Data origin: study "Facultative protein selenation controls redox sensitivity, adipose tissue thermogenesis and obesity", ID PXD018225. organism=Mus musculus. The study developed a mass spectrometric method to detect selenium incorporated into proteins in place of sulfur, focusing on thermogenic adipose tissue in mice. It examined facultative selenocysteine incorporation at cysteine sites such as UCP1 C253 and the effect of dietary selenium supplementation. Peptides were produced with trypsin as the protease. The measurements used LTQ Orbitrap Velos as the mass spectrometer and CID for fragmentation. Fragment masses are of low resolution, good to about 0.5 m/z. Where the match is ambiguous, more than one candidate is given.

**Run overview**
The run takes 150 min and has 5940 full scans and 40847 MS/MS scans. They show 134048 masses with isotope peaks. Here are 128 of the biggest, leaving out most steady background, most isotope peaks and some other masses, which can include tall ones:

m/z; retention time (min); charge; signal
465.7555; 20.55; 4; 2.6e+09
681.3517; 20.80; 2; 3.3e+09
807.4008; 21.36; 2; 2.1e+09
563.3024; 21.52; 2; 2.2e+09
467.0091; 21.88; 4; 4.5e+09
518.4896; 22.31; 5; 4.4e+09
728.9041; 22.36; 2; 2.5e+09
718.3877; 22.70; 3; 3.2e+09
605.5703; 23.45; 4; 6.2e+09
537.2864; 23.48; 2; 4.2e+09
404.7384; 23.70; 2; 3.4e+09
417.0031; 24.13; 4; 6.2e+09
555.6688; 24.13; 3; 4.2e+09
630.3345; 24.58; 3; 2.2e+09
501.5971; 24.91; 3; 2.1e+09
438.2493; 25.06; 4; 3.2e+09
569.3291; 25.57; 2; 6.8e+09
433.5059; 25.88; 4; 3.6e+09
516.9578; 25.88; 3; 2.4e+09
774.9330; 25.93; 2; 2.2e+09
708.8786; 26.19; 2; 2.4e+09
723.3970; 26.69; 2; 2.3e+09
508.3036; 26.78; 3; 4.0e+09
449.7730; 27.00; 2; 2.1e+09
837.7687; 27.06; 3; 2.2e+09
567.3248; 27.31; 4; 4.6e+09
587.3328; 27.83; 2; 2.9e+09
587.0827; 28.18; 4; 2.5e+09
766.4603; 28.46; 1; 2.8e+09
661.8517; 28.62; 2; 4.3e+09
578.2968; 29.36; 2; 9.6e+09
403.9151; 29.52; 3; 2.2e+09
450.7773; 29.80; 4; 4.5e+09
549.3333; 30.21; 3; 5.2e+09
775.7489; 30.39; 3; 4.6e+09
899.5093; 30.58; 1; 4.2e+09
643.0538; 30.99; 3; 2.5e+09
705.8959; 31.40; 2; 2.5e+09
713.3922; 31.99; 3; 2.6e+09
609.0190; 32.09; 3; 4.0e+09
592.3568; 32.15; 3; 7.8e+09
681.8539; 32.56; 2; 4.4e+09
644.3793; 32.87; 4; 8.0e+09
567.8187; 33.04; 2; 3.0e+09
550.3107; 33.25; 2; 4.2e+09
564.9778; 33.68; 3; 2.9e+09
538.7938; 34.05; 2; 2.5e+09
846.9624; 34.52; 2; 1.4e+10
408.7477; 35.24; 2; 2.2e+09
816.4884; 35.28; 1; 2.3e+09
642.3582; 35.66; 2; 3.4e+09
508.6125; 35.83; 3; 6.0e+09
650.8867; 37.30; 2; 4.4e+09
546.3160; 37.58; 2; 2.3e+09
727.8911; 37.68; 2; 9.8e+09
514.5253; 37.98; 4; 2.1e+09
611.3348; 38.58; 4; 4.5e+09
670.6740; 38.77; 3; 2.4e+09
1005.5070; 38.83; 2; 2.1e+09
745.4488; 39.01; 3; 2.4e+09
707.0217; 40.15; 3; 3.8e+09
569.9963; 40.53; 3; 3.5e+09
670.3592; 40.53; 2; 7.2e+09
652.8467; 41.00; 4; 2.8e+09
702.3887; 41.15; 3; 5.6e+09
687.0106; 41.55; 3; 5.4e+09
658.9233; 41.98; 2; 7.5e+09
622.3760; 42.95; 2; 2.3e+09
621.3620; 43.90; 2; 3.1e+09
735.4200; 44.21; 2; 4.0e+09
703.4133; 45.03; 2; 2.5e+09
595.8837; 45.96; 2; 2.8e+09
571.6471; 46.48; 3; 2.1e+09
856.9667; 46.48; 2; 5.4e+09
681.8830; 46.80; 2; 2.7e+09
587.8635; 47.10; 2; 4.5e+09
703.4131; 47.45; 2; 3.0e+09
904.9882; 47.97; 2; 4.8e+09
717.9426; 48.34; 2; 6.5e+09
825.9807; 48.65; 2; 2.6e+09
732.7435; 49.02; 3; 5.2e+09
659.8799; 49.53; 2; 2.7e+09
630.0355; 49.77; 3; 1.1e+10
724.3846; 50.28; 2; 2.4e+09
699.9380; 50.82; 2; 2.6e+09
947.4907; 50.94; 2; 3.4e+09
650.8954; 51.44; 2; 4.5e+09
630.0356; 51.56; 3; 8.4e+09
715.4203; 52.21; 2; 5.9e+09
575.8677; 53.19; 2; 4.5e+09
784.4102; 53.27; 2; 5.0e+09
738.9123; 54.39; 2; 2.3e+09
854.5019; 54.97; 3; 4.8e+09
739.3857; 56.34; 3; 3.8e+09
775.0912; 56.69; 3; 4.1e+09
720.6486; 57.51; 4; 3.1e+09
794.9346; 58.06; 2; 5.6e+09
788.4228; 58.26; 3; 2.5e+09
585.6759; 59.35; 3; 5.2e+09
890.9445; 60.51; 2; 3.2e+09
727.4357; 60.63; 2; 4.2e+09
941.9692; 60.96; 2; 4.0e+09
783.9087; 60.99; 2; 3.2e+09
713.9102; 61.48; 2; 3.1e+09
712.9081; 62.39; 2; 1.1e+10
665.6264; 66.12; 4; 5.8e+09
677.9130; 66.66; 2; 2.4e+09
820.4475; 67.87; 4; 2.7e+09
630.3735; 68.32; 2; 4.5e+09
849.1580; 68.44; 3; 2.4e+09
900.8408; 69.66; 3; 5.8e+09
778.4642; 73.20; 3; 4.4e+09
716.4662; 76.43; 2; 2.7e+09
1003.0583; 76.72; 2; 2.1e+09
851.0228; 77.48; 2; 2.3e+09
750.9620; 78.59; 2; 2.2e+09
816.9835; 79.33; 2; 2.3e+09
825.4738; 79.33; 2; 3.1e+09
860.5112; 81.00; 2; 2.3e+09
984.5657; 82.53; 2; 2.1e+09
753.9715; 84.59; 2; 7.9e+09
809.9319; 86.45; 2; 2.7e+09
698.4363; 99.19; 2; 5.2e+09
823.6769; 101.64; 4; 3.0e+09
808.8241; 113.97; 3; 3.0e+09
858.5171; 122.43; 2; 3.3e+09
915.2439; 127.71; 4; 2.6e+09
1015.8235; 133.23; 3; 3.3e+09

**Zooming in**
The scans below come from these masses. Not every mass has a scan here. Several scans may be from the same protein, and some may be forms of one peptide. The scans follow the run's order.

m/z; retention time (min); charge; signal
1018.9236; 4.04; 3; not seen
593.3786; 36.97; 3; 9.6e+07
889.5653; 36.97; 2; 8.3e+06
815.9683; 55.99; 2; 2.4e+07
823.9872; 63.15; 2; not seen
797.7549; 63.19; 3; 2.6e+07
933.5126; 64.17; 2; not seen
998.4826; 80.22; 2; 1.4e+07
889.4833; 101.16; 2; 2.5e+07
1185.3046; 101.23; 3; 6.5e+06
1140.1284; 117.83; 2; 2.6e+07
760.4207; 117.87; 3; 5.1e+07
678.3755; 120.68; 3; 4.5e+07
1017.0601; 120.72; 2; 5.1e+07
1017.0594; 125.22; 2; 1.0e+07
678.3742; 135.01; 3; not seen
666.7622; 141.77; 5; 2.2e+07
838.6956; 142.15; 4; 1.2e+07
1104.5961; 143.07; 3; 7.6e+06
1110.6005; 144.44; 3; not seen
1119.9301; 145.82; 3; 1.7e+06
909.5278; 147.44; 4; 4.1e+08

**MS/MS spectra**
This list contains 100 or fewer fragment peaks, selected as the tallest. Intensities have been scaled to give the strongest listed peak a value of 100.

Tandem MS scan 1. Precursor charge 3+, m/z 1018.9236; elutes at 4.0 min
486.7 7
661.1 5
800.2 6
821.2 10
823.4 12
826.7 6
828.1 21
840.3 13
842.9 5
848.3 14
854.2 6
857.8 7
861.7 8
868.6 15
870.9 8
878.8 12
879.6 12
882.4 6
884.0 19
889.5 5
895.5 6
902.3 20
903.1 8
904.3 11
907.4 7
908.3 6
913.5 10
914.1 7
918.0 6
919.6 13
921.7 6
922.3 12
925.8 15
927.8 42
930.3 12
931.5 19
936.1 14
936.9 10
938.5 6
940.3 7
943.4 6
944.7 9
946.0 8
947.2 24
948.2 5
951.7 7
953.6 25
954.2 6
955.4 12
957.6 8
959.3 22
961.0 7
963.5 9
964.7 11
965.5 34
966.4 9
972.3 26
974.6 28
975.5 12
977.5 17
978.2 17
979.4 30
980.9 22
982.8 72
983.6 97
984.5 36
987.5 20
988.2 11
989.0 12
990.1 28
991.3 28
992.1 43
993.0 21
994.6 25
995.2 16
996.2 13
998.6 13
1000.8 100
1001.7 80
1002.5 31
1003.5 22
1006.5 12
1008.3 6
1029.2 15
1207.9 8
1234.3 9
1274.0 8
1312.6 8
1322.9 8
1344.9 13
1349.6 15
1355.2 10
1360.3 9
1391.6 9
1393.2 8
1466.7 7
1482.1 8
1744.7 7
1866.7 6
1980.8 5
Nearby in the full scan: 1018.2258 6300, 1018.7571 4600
Call: unknown

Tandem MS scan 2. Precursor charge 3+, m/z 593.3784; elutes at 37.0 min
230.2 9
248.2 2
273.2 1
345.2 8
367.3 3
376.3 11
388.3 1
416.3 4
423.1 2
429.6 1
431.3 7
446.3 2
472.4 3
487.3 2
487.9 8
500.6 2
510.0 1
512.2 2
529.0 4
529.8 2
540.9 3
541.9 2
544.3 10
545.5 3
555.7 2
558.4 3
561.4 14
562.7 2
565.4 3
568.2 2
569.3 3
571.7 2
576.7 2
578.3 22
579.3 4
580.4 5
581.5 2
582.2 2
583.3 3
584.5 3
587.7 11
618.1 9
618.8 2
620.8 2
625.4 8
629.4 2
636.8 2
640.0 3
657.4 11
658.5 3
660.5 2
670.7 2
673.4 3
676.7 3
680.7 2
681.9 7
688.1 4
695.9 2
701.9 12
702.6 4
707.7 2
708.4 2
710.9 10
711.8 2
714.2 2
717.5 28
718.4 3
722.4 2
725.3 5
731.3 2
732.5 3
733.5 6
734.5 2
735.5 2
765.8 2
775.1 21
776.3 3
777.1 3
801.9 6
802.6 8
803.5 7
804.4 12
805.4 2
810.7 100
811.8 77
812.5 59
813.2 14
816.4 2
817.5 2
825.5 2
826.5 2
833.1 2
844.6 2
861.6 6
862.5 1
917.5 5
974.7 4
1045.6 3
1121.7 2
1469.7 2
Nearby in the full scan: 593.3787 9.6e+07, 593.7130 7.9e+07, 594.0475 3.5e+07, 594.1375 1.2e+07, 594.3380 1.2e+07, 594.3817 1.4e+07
Call: (tmt)-DAQLFIQK(tmt)K(tmt) (99%)
Source protein: Catalase (Cat, P24270)
Peaks accounted for:
  717.5 y8²⁺
  561.4 y5²⁺
  701.9 b8²⁺
  804.4 b5
  587.7 precursor-H2O³⁺
  657.4 b4
  376.3 y1
  544.3 b3
  618.1 y6²⁺
  345.2 b1
  487.9 y4²⁺
  431.3 y3²⁺
  681.9 y7²⁺
  733.5 y2
  861.6 y3
  917.5 b6
  416.3 b2
  974.7 y4
  367.3 y2²⁺
  658.5 b4 M+1
  1045.6 b7
  545.5 b3 M+1
  805.4 b5 M+1
  734.5 y2 M+1
  1121.7 y5
  844.6 y3-NH3
  862.5 y3 M+1

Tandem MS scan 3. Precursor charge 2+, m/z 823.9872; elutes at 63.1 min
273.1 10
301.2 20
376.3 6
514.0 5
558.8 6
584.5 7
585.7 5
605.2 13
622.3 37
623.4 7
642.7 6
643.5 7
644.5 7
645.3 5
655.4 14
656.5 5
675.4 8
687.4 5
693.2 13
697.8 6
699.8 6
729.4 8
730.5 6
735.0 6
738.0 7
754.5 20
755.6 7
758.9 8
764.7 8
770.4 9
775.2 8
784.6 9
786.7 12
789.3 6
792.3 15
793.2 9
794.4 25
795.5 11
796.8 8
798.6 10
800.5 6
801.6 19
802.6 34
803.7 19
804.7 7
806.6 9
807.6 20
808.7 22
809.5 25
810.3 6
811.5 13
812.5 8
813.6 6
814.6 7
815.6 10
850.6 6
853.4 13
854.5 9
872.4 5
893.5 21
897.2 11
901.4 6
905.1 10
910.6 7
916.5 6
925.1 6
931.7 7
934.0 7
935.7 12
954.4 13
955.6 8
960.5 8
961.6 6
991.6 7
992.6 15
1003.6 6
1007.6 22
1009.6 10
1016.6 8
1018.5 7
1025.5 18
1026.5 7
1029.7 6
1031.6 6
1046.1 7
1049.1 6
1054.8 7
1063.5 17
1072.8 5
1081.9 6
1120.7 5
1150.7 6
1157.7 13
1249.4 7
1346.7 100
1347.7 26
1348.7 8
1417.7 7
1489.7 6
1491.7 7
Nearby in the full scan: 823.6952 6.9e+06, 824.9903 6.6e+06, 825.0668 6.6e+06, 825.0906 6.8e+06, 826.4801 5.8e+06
Call: (tmt)-APWAVVTAPPGPVR (99%)
Source protein: Methyl-CpG-binding domain protein 1 (Mbd1, Q9Z2E2)
Peaks accounted for:
  1346.7 y13
  622.3 y6
  1347.7 y13 M+1
  794.4 y8
  1007.6 b8-H2O
  893.5 y9
  754.5 b5
  301.2 b1
  1025.5 b8
  1063.5 y11
  992.6 y10
  655.4 b4
  605.2 y6-NH3
  954.4 b7
  693.2 y7
  853.4 b6
  795.5 y8 M+1
  273.1 a1
  955.6 b7 M+1
  584.5 b3
  755.6 b5 M+1
  1026.5 b8 M+1
  623.4 y6 M+1
  656.5 b4 M+1

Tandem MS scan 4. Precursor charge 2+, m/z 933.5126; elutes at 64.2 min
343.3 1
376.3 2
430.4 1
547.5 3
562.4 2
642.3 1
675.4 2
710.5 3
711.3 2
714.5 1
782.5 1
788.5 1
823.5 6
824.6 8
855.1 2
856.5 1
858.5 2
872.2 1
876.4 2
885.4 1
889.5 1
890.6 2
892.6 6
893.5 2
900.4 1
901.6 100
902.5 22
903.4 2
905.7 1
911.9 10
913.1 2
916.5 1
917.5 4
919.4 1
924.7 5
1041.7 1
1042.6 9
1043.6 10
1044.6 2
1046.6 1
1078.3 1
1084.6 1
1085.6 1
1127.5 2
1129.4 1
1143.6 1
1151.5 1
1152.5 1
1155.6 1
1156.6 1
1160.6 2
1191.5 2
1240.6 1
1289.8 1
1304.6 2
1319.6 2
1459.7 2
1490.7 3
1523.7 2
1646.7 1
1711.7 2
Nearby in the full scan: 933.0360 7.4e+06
Call: (tmt)-LSM(ox)ENEELLWK(tmt) (90%)
Source protein: Microtubule-associated tumor suppressor 1 homolog (Mtus1, Q5HZI1)
Peaks accounted for:
  917.5 y5
  1490.7 b10
  562.4 y2
  376.3 y1
  1304.6 b9
  675.4 y3

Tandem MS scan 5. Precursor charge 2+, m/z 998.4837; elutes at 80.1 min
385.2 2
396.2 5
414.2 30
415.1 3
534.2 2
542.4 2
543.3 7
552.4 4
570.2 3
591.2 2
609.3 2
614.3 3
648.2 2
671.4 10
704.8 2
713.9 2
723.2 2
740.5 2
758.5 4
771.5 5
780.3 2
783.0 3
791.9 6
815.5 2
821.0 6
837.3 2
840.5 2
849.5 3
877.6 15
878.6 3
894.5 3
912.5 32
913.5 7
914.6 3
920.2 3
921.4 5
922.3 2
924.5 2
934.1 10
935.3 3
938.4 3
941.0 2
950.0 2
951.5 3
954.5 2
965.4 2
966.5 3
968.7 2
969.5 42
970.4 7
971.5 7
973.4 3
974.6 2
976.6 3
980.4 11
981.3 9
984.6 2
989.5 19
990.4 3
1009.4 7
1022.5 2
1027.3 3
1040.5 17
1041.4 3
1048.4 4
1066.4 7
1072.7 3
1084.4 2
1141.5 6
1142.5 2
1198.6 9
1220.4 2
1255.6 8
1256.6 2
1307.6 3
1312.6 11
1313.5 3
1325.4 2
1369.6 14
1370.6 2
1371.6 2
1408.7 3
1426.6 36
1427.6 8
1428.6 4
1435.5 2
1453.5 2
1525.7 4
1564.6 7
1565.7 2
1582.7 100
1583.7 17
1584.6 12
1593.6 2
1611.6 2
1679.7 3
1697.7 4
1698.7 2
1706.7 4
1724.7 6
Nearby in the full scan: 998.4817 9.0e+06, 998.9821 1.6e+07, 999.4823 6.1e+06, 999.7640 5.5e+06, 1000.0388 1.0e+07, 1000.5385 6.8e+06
Call: unassigned

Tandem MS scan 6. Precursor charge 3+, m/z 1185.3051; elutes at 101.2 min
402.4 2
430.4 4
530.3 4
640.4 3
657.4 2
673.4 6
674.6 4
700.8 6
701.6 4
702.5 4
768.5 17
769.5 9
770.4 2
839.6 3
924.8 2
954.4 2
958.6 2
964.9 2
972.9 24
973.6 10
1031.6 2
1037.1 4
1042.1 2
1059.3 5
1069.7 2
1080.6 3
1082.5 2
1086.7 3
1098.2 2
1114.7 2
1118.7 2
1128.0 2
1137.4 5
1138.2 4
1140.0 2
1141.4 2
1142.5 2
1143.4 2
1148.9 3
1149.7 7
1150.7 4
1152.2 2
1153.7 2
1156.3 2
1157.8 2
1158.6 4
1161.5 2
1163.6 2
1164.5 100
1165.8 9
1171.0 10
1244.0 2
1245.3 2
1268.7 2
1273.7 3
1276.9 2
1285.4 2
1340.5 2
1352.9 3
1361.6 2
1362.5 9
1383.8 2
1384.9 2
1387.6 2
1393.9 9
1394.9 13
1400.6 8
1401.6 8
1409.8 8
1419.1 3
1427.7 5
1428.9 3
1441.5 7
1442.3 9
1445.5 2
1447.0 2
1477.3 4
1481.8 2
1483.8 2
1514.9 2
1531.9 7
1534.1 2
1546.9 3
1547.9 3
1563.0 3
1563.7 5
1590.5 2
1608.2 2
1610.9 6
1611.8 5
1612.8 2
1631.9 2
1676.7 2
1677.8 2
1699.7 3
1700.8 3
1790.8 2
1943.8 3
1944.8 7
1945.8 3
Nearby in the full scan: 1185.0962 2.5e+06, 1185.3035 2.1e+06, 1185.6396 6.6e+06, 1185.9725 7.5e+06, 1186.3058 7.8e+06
Call: (tmt)-SLPLQPGM(ox)VITVEPGIYIPEDDRDAPEK(tmt) (90%)
Source protein: Xaa-Pro aminopeptidase 3 (Xpnpep3, B7ZMP1)
Peaks accounted for:
  972.9 y15²⁺
  768.5 b5
  769.5 b5 M+1
  1393.9 y23²⁺
  1401.6 y10 M+1
  1400.6 y10
  1441.5 b24²⁺
  700.8 y10²⁺
  673.4 y4
  1610.9 b13
  1611.8 b13 M+1
  1037.1 y16²⁺
  430.4 b2
  530.3 y7²⁺
  1563.0 y26²⁺
  1086.7 y17²⁺
  640.4 b4
  1676.7 y12
  1069.7 b8
  1677.8 y12 M+1

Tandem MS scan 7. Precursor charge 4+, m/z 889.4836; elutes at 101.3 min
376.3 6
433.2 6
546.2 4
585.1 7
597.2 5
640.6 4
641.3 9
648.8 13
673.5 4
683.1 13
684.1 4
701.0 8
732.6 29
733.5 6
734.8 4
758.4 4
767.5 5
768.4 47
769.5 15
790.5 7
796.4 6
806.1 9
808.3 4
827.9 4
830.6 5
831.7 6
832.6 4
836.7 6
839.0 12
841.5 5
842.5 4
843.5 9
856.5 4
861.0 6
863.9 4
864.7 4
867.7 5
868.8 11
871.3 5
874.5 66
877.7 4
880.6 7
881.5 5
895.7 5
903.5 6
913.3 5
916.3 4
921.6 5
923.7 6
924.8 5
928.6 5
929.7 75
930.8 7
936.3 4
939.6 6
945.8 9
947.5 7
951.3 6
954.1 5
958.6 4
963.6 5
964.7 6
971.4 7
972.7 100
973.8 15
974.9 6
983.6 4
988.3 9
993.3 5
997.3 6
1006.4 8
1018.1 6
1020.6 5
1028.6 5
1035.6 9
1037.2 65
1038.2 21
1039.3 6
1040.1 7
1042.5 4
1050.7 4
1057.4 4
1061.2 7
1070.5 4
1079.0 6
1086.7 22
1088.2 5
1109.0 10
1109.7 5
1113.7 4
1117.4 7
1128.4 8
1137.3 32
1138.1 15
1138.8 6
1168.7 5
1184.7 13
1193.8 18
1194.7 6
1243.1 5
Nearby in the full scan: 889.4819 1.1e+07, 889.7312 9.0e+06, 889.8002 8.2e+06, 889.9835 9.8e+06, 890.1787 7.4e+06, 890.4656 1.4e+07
Call: (tmt)-SLPLQP(ox)GMVITVEPGIYIPEDDRDAPEK(tmt) isolated at M+1 (75%) or (tmt)-SLPLQPGM(ox)VITVEPGIYIPEDDRDAPEK(tmt) isolated at M+1 (25%)
These differ only in where the modification sits.
Source protein: Xaa-Pro aminopeptidase 3 (Xpnpep3, B7ZMP1)
Fragments explained for the first candidate:
  972.7 y15²⁺
  929.7 y23³⁺
  1037.2 y16²⁺
  768.4 b5
  1137.3 y18²⁺
  1086.7 y17²⁺
  1193.8 y19²⁺
  769.5 b5 M+1
  1184.7 y19-H2O²⁺
  648.8 y15³⁺
  839.0 y12²⁺
  806.1 b13²⁺
  376.3 y1
  1168.7 b9
  640.6 b4
  673.5 y4

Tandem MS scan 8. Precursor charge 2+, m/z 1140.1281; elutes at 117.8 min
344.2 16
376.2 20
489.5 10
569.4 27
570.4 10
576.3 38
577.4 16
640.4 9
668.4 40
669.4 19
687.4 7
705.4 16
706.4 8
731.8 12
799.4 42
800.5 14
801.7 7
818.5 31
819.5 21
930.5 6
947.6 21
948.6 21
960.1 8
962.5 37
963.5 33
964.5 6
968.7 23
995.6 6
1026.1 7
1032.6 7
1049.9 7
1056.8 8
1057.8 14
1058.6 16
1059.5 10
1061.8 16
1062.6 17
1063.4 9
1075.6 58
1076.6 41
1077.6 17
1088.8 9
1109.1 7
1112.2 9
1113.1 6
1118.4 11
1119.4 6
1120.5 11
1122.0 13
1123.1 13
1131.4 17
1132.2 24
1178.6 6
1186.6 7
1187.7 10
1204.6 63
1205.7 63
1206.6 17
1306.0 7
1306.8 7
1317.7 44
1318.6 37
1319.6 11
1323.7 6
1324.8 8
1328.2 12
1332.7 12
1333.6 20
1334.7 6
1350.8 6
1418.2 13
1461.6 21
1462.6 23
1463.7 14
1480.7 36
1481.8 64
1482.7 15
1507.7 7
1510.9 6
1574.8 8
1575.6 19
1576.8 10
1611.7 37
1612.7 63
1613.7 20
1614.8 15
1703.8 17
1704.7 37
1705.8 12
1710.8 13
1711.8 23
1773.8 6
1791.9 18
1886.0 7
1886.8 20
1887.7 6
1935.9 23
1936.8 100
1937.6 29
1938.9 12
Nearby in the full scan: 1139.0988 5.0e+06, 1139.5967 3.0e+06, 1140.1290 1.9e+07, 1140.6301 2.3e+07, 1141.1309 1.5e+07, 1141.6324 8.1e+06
Call: (tmt)-NPQVMYLEQELESLK(tmt) (99%)
Source protein: Microtubule-associated tumor suppressor 1 homolog (Mtus1, Q5HZI1)
Peaks accounted for:
  1204.6 y8
  1075.6 y7
  1317.7 y9
  799.4 b5
  1076.6 y7 M+1
  668.4 b4
  576.3 y3
  1611.7 y11
  962.5 b6
  1318.6 y9 M+1
  1480.7 y10
  818.5 y5
  569.4 b3
  1462.6 b10 M+1
  1935.9 y14
  968.7 y14²⁺
  947.6 y6
  819.5 y5 M+1
  1461.6 b10
  376.2 y1
  669.4 b4 M+1
  1703.8 b12
  1131.4 precursor-H2O²⁺
  577.4 y3 M+1
  705.4 y4
  344.2 b1
  1058.6 y7-NH3 or b7-NH3
  800.5 b5 M+1
  1710.8 y12
  1332.7 b9
  570.4 b3 M+1
  640.4 a4
  706.4 y4 M+1
  1574.8 b11
  687.4 y4-H2O
  1886.0 b14-H2O
  1773.8 b13-NH3
  930.5 y6-NH3

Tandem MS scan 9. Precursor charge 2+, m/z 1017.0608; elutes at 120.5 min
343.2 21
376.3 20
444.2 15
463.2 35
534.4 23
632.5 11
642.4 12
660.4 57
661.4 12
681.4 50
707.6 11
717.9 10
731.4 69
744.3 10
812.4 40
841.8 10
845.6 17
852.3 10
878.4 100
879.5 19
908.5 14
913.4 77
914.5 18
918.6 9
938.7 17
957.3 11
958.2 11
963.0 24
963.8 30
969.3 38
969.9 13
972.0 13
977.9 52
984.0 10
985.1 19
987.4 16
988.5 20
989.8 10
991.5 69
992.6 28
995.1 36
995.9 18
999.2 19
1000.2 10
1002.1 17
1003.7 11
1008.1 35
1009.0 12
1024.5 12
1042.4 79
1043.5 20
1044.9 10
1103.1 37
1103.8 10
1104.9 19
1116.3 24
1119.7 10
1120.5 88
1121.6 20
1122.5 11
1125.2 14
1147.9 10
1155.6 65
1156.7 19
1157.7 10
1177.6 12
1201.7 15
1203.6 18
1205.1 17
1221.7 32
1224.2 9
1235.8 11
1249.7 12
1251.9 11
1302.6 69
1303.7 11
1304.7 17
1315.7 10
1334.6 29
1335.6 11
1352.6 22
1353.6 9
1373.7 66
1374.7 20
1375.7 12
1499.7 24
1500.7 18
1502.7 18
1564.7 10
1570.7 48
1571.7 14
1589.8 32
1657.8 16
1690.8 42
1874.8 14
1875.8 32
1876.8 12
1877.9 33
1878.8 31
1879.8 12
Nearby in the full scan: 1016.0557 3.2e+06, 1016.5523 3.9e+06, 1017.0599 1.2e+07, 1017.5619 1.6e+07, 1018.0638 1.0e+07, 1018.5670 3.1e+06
Call: (tmt)-LTSEAFIETMFASK(tmt) (99%)
Source protein: Xaa-Pro aminopeptidase 3 (Xpnpep3, B7ZMP1)
Peaks accounted for:
  878.4 b6
  1120.5 b8
  1042.4 y7
  913.4 y6
  1302.6 y9
  991.5 b7
  731.4 b5
  1373.7 y10
  1155.6 y8
  660.4 b4
  681.4 y4
  1570.7 b12
  1690.8 y13
  812.4 y5
  463.2 y2
  1008.1 precursor-H2O²⁺
  1221.7 b9
  1589.8 y12
  1334.6 b10-H2O
  992.6 b7 M+1
  1499.7 b11
  534.4 y3
  1352.6 b10
  343.2 b1
  1374.7 y10 M+1
  1121.6 b8 M+1
  376.3 y1
  1043.5 y7 M+1
  879.5 b6 M+1
  1156.7 y8 M+1
  914.5 y6 M+1
  1203.6 b9-H2O
  1502.7 y11
  1500.7 b11 M+1
  1657.8 b13
  444.2 b2
  1024.5 y7-H2O
  661.4 b4 M+1
  642.4 b4-H2O
  1335.6 b10-H2O M+1
  1303.7 y9 M+1
  1353.6 b10 M+1

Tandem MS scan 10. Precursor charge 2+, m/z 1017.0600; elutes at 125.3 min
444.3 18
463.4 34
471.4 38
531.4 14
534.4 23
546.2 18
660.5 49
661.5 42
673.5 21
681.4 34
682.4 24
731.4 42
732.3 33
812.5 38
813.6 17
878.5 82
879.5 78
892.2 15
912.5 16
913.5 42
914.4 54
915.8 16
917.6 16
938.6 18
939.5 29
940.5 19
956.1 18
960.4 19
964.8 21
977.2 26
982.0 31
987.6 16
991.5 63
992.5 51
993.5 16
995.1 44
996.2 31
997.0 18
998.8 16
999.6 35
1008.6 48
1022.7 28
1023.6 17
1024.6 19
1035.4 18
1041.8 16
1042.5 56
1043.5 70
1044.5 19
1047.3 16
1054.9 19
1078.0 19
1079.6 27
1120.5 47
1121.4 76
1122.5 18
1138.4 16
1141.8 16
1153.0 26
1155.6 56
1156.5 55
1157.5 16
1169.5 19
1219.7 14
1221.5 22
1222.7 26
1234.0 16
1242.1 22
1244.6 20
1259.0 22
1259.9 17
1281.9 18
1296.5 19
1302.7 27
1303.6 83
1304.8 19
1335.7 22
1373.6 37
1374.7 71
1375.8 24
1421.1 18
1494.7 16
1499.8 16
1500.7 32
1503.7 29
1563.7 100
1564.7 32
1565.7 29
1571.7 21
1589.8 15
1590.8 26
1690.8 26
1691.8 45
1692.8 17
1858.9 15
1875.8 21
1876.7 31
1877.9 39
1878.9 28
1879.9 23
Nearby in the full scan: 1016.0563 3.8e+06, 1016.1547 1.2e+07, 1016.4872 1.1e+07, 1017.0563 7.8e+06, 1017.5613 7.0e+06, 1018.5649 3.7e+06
The same precursor as scan 9, but 5 min later. Shared peaks include that scan's y5, y6, y7, y8, y9, y10, y12 and y13.
Call: (tmt)-LTSEAFIETMFASK(tmt) (99%)
Source protein: Xaa-Pro aminopeptidase 3 (Xpnpep3, B7ZMP1)
Peaks accounted for:
  878.5 b6
  991.5 b7
  1042.5 y7
  1155.6 y8
  992.5 b7 M+1
  660.5 b4
  1120.5 b8
  913.5 y6
  731.4 b5
  812.5 y5
  1373.6 y10
  681.4 y4
  463.4 y2
  1302.7 y9
  1690.8 y13
  534.4 y3
  1221.5 b9
  1571.7 y12-H2O
  444.3 b2
  813.6 y5 M+1
  1499.8 b11
  1589.8 y12
  531.4 b3

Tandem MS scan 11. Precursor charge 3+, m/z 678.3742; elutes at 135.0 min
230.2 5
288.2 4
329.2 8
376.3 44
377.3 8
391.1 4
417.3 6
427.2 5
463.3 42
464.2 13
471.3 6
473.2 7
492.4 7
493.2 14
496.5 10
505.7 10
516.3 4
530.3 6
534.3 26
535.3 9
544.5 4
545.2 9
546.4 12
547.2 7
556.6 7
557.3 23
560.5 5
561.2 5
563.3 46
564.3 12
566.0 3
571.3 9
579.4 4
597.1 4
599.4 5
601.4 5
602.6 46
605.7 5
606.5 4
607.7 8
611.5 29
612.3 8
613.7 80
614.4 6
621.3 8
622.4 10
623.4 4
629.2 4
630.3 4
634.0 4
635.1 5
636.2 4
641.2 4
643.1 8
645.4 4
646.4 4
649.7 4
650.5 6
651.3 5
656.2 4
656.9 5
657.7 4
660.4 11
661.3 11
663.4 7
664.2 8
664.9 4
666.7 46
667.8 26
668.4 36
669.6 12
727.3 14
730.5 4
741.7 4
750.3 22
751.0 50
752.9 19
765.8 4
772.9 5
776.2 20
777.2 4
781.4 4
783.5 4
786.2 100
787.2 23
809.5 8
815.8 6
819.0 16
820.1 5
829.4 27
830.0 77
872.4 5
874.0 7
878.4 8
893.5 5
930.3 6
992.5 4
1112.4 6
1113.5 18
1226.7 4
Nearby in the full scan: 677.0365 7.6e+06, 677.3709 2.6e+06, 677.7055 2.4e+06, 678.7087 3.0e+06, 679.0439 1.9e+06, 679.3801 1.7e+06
Same neutral mass as scan 10, at another charge, but 10 min later. Recurring here: that scan's b4, b6, y2 and y3.
Call: (tmt)-LTSEAFIETMFASK(tmt) (90%)
Source protein: Xaa-Pro aminopeptidase 3 (Xpnpep3, B7ZMP1)
Peaks accounted for:
  786.2 b12²⁺
  602.6 b9-H2O²⁺
  376.3 y1
  463.3 y2
  611.5 b9²⁺
  829.4 b13²⁺
  534.3 y3
  750.3 b11²⁺
  464.2 y2 M+1
  660.4 b4
  496.5 b7²⁺
  535.3 y3 M+1
  377.3 y1 M+1
  878.4 b6
  663.4 y4-H2O
  516.3 y3-H2O

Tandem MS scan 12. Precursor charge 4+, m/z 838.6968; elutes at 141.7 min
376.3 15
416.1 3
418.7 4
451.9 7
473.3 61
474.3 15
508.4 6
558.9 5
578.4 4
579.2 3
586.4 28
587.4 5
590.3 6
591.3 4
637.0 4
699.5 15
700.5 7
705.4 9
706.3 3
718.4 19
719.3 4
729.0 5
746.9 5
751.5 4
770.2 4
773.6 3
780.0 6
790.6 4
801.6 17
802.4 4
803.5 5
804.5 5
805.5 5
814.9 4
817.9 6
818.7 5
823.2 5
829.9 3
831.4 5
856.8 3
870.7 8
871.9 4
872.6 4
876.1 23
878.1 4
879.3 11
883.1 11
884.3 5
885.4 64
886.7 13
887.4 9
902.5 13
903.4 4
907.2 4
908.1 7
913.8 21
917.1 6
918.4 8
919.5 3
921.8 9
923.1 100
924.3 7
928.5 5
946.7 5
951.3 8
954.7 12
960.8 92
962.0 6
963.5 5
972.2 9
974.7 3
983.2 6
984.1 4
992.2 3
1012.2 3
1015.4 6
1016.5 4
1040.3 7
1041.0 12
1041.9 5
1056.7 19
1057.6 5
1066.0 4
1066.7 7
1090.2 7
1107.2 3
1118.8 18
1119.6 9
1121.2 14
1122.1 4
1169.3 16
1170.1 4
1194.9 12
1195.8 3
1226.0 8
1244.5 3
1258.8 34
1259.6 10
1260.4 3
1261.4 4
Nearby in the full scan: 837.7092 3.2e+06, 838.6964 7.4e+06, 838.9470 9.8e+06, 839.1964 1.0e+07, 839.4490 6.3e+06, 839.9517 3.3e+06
Call: (tmt)-SGTDGAIALTGVDEAYPLEEFQHLLPK(tmt) plus a sodium ion in place of a proton (+21.982 Da), site not determined (90%)
Source protein: Xaa-Pro aminopeptidase 3 (Xpnpep3, B7ZMP1)
Peaks accounted for:
  473.3 y2
  1258.8 b22²⁺
  586.4 y3
  876.1 b16²⁺
  1056.7 b19²⁺
  718.4 b6
  1118.8 y17²⁺
  801.6 y11²⁺
  1169.3 y18²⁺
  699.5 y4
  376.3 y1
  474.3 y2 M+1
  1121.2 b20²⁺
  902.5 b8
  1041.0 y15²⁺
  1194.9 b21²⁺
  883.1 y12²⁺
  972.2 b18-H2O²⁺
  921.8 y23³⁺
  918.4 y13²⁺
  1090.2 y16²⁺
  700.5 y4 M+1
  983.2 y14²⁺
  590.3 b4
  587.4 y3 M+1
  831.4 b7
  719.3 b6 M+1
  903.4 b8 M+1

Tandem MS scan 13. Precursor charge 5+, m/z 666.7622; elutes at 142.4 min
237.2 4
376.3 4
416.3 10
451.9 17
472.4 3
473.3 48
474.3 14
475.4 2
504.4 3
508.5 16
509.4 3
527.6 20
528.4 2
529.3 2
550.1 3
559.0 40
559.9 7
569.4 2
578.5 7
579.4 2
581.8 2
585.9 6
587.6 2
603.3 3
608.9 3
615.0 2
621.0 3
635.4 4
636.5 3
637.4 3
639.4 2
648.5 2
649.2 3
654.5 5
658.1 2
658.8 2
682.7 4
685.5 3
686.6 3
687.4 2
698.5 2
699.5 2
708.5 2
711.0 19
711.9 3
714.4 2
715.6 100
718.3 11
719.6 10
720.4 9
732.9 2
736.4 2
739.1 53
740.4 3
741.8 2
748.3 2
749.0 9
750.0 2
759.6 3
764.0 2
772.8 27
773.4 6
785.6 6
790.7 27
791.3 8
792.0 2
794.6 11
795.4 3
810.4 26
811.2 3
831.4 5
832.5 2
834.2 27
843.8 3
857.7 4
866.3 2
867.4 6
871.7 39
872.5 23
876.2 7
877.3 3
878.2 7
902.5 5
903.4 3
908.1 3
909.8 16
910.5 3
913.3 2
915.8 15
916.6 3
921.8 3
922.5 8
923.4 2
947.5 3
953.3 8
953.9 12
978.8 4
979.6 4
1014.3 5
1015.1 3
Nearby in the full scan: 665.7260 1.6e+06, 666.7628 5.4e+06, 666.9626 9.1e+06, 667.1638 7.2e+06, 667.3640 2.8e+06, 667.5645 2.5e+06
Relative to scan 12, the neutral mass is about 21.98 Da lighter. Shared peaks include that scan's b6, b7, b8, y1, y2 and y4. Shifted by that mass, divided by the ion's charge: that scan's y11²⁺ to 790.7.
Call: (tmt)-SGTDGAIALTGVDEAYPLEEFQHLLPK(tmt) (99%)
Source protein: Xaa-Pro aminopeptidase 3 (Xpnpep3, B7ZMP1)
Peaks accounted for:
  739.1 y17³⁺
  473.3 y2
  559.0 b10²⁺
  871.7 y21³⁺
  772.8 y18³⁺
  790.7 y11²⁺
  810.4 y19³⁺
  451.9 b8²⁺
  508.5 b9²⁺
  474.3 y2 M+1
  718.3 b6
  794.6 b15²⁺
  416.3 b7²⁺
  831.4 b7
  902.5 b8
  376.3 y1
  903.4 b8 M+1
  832.5 b7 M+1
  699.5 y4

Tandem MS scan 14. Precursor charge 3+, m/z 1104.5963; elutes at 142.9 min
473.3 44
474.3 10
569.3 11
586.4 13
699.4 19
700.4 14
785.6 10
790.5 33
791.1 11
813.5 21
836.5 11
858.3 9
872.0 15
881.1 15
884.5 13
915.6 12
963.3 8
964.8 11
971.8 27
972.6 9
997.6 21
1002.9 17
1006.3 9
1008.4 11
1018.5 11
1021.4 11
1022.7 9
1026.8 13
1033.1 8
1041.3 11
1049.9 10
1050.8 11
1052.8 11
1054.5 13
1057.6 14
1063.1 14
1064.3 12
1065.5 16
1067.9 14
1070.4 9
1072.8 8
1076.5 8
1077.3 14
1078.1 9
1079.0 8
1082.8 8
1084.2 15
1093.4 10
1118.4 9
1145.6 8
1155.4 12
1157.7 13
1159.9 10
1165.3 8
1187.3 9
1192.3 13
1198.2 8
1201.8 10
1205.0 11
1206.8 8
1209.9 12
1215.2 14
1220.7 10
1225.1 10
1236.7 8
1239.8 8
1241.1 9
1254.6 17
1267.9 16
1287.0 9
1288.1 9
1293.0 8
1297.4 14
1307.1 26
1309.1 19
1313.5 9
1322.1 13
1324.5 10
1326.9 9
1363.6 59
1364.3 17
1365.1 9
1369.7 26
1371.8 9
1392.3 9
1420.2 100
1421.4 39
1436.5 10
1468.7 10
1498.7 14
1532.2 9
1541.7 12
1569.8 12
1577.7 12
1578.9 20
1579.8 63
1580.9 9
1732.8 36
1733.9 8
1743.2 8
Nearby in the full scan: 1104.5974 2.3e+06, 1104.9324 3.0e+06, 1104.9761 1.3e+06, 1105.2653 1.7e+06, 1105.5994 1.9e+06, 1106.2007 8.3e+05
Call: (tmt)-SGTD(-h2o)GAIALTGVDEAYPLEEFQHLLPK(tmt) (45%) or (tmt)-S(-h2o)GTDGAIALTGVDEAYPLEEFQHLLPK(tmt) (20%) or (tmt)-SGT(-h2o)DGAIALTGVDEAYPLEEFQHLLPK(tmt) (15%)
These differ only in where the modification sits.
Source protein: Xaa-Pro aminopeptidase 3 (Xpnpep3, B7ZMP1)
Fragments explained for the first candidate:
  1420.2 b25²⁺
  1579.8 y11
  1363.6 b24²⁺
  473.3 y2
  1732.8 b16
  790.5 y11²⁺
  1369.7 y9 or b13
  1307.1 b23²⁺ or y21²⁺
  997.6 b9
  813.5 b7
  699.4 y4
  1254.6 b12
  1498.7 b14
  586.4 y3
  884.5 b8
  915.6 b17²⁺
  1569.8 b15
  836.5 y5
  1468.7 b26²⁺
  785.6 b15²⁺
  474.3 y2 M+1
  1580.9 y11 M+1
  1733.9 b16 M+1
  1236.7 b12-H2O

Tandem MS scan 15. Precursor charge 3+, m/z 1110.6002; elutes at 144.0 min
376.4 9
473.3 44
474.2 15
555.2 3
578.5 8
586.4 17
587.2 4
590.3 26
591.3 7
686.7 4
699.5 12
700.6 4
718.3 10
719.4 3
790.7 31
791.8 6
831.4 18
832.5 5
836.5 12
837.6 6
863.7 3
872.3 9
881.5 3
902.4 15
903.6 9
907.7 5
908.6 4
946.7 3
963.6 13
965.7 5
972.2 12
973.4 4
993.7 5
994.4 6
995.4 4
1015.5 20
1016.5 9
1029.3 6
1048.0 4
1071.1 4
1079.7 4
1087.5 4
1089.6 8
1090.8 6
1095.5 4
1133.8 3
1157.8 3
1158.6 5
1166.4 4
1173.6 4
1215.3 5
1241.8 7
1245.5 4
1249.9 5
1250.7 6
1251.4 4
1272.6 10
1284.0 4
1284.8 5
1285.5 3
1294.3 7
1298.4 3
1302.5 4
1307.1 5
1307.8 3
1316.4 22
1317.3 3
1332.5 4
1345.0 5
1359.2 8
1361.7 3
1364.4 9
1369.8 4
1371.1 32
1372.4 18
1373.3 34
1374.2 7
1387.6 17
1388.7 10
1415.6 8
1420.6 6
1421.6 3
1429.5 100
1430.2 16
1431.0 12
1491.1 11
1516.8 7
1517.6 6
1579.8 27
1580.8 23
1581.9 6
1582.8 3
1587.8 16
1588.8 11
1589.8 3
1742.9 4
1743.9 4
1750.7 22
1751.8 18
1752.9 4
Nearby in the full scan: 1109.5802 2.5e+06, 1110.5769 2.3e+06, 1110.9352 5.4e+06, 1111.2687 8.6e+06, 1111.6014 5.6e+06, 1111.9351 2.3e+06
The same neutral mass as scan 13, in a different charge state, but 2 min later. Shared peaks include that scan's b6, b7, b8, y1, y2, y4 and y11²⁺.
Call: (tmt)-SGTDGAIALTGVDEAYPLEEFQHLLPK(tmt) (99%)
Source protein: Xaa-Pro aminopeptidase 3 (Xpnpep3, B7ZMP1)
Peaks accounted for:
  1429.5 b25²⁺
  473.3 y2
  1371.1 y23²⁺
  790.7 y11²⁺
  1579.8 y11
  590.3 b4
  1580.8 y11 M+1
  1316.4 b23²⁺
  1750.7 b16
  1015.5 b9
  1751.8 b16 M+1
  831.4 b7
  586.4 y3
  1387.6 b13
  1587.8 b15
  474.2 y2 M+1
  902.4 b8
  699.5 y4
  972.2 y14²⁺ or b18-H2O²⁺
  836.5 y5
  1588.8 b15 M+1
  1388.7 b13 M+1
  1272.6 b12
  718.3 b6
  903.6 b8 M+1
  376.4 y1
  1016.5 b9 M+1
  591.3 b4 M+1
  1516.8 b14
  1517.6 b14 M+1
  837.6 y5 M+1
  832.5 b7 M+1
  907.7 y13²⁺
  1742.9 y12
  1173.6 b11
  587.2 y3 M+1
  1743.9 y12 M+1
  1369.8 y9
  700.6 y4 M+1
  719.4 b6 M+1

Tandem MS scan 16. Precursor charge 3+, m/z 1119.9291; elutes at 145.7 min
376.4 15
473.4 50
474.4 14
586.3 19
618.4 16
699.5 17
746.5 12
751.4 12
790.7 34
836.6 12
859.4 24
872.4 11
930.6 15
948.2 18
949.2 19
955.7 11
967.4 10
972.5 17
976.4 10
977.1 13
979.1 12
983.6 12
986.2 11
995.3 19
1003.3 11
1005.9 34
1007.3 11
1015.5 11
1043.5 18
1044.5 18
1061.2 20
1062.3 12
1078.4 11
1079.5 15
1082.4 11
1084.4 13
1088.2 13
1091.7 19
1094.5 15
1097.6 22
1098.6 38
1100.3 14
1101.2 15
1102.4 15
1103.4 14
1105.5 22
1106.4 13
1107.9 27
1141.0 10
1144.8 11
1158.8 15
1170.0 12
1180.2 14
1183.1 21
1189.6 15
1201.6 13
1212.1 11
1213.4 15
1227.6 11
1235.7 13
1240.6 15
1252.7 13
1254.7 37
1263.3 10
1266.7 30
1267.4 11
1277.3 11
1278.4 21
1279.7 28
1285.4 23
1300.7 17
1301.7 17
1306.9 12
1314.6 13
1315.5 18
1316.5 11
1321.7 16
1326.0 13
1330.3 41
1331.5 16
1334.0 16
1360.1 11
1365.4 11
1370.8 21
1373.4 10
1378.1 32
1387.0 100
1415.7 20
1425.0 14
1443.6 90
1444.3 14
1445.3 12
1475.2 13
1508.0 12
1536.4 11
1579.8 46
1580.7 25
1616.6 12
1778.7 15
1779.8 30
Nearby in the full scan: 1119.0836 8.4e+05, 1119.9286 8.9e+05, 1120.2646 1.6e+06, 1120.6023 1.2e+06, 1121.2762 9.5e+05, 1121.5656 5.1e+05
Against scan 15, this peptide measures about 27.99 Da heavier. Shared peaks include scan 15's y1, y2, y3, y4, y5, y11, y11²⁺ and y23²⁺. Moved by the same mass: scan 15's b4 to 618.4, b6 to 746.5, b7 to 859.4, b8 to 930.6, b9 to 1043.5.
Call: (tmt)-S(fo)GTDGAIALTGVDEAYPLEEFQHLLPK(tmt) (55%) or (tmt)-SGT(fo)DGAIALTGVDEAYPLEEFQHLLPK(tmt) (35%)
These differ only in where the modification sits.
Source protein: Xaa-Pro aminopeptidase 3 (Xpnpep3, B7ZMP1)
Fragments explained for the first candidate:
  1387.0 b24²⁺
  1443.6 b25²⁺
  473.4 y2
  1579.8 y11
  1330.3 b23²⁺
  1098.6 y17-H2O²⁺
  790.7 y11²⁺
  1378.1 b24-H2O²⁺ or b24-NH3²⁺
  1107.9 y17²⁺
  1580.7 y11 M+1
  859.4 b7
  1370.8 y23²⁺
  1415.7 b13
  995.3 b18²⁺
  586.3 y3
  1043.5 b9
  699.5 y4
  1301.7 b12 M+1
  1300.7 b12
  618.4 b4
  1240.6 y8
  930.6 b8
  1778.7 b16
  376.4 y1
  474.4 y2 M+1
  1201.6 b11
  746.5 b6
  1306.9 y21²⁺
  836.6 y5
  1144.8 b10
  986.2 b18-H2O²⁺ or y25³⁺

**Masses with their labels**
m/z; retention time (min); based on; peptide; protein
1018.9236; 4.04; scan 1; no label; -
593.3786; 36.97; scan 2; (tmt)-DAQLFIQK(tmt)K(tmt); Cat
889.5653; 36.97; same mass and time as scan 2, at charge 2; (tmt)-DAQLFIQK(tmt)K(tmt); Cat
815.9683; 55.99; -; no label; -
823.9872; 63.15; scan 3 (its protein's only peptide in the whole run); (tmt)-APWAVVTAPPGPVR; Mbd1 (rests on one peptide)
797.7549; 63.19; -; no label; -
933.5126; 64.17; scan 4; (tmt)-LSM(ox)ENEELLWK(tmt); Mtus1
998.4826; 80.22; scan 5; no label; -
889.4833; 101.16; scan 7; (tmt)-SLPLQP(ox)GMVITVEPGIYIPEDDRDAPEK(tmt) isolated at M+1 (site uncertain); Xpnpep3
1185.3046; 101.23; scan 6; (tmt)-SLPLQPGM(ox)VITVEPGIYIPEDDRDAPEK(tmt); Xpnpep3
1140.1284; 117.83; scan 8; (tmt)-NPQVMYLEQELESLK(tmt); Mtus1
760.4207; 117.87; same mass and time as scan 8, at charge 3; (tmt)-NPQVMYLEQELESLK(tmt); Mtus1
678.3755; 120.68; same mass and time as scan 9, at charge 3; (tmt)-LTSEAFIETMFASK(tmt); Xpnpep3
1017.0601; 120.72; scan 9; (tmt)-LTSEAFIETMFASK(tmt); Xpnpep3
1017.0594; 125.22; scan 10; (tmt)-LTSEAFIETMFASK(tmt); Xpnpep3
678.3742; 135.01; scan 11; (tmt)-LTSEAFIETMFASK(tmt); Xpnpep3
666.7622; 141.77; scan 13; (tmt)-SGTDGAIALTGVDEAYPLEEFQHLLPK(tmt); Xpnpep3
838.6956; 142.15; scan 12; (tmt)-SGTDGAIALTGVDEAYPLEEFQHLLPK(tmt) plus a sodium ion in place of a proton (+21.982 Da), site not determined; Xpnpep3
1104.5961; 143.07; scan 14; (tmt)-SGTD(-h2o)GAIALTGVDEAYPLEEFQHLLPK(tmt) (site uncertain); Xpnpep3
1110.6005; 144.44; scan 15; (tmt)-SGTDGAIALTGVDEAYPLEEFQHLLPK(tmt); Xpnpep3
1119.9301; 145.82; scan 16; (tmt)-S(fo)GTDGAIALTGVDEAYPLEEFQHLLPK(tmt) (site uncertain); Xpnpep3
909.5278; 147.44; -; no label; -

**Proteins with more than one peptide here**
- Scans 4 and 8: 2 peptides of Microtubule-associated tumor suppressor 1 homolog (Mtus1, Q5HZI1). These scans cover residues 1070-1084 and 1163-1173 of its 1210 residues.
- Scans 6, 7, 9, 10, 11, 12, 13, 14, 15 and 16: 3 peptides of Xaa-Pro aminopeptidase 3 (Xpnpep3, B7ZMP1). These scans cover residues 168-194, 261-274 and 438-465 of its 506 residues.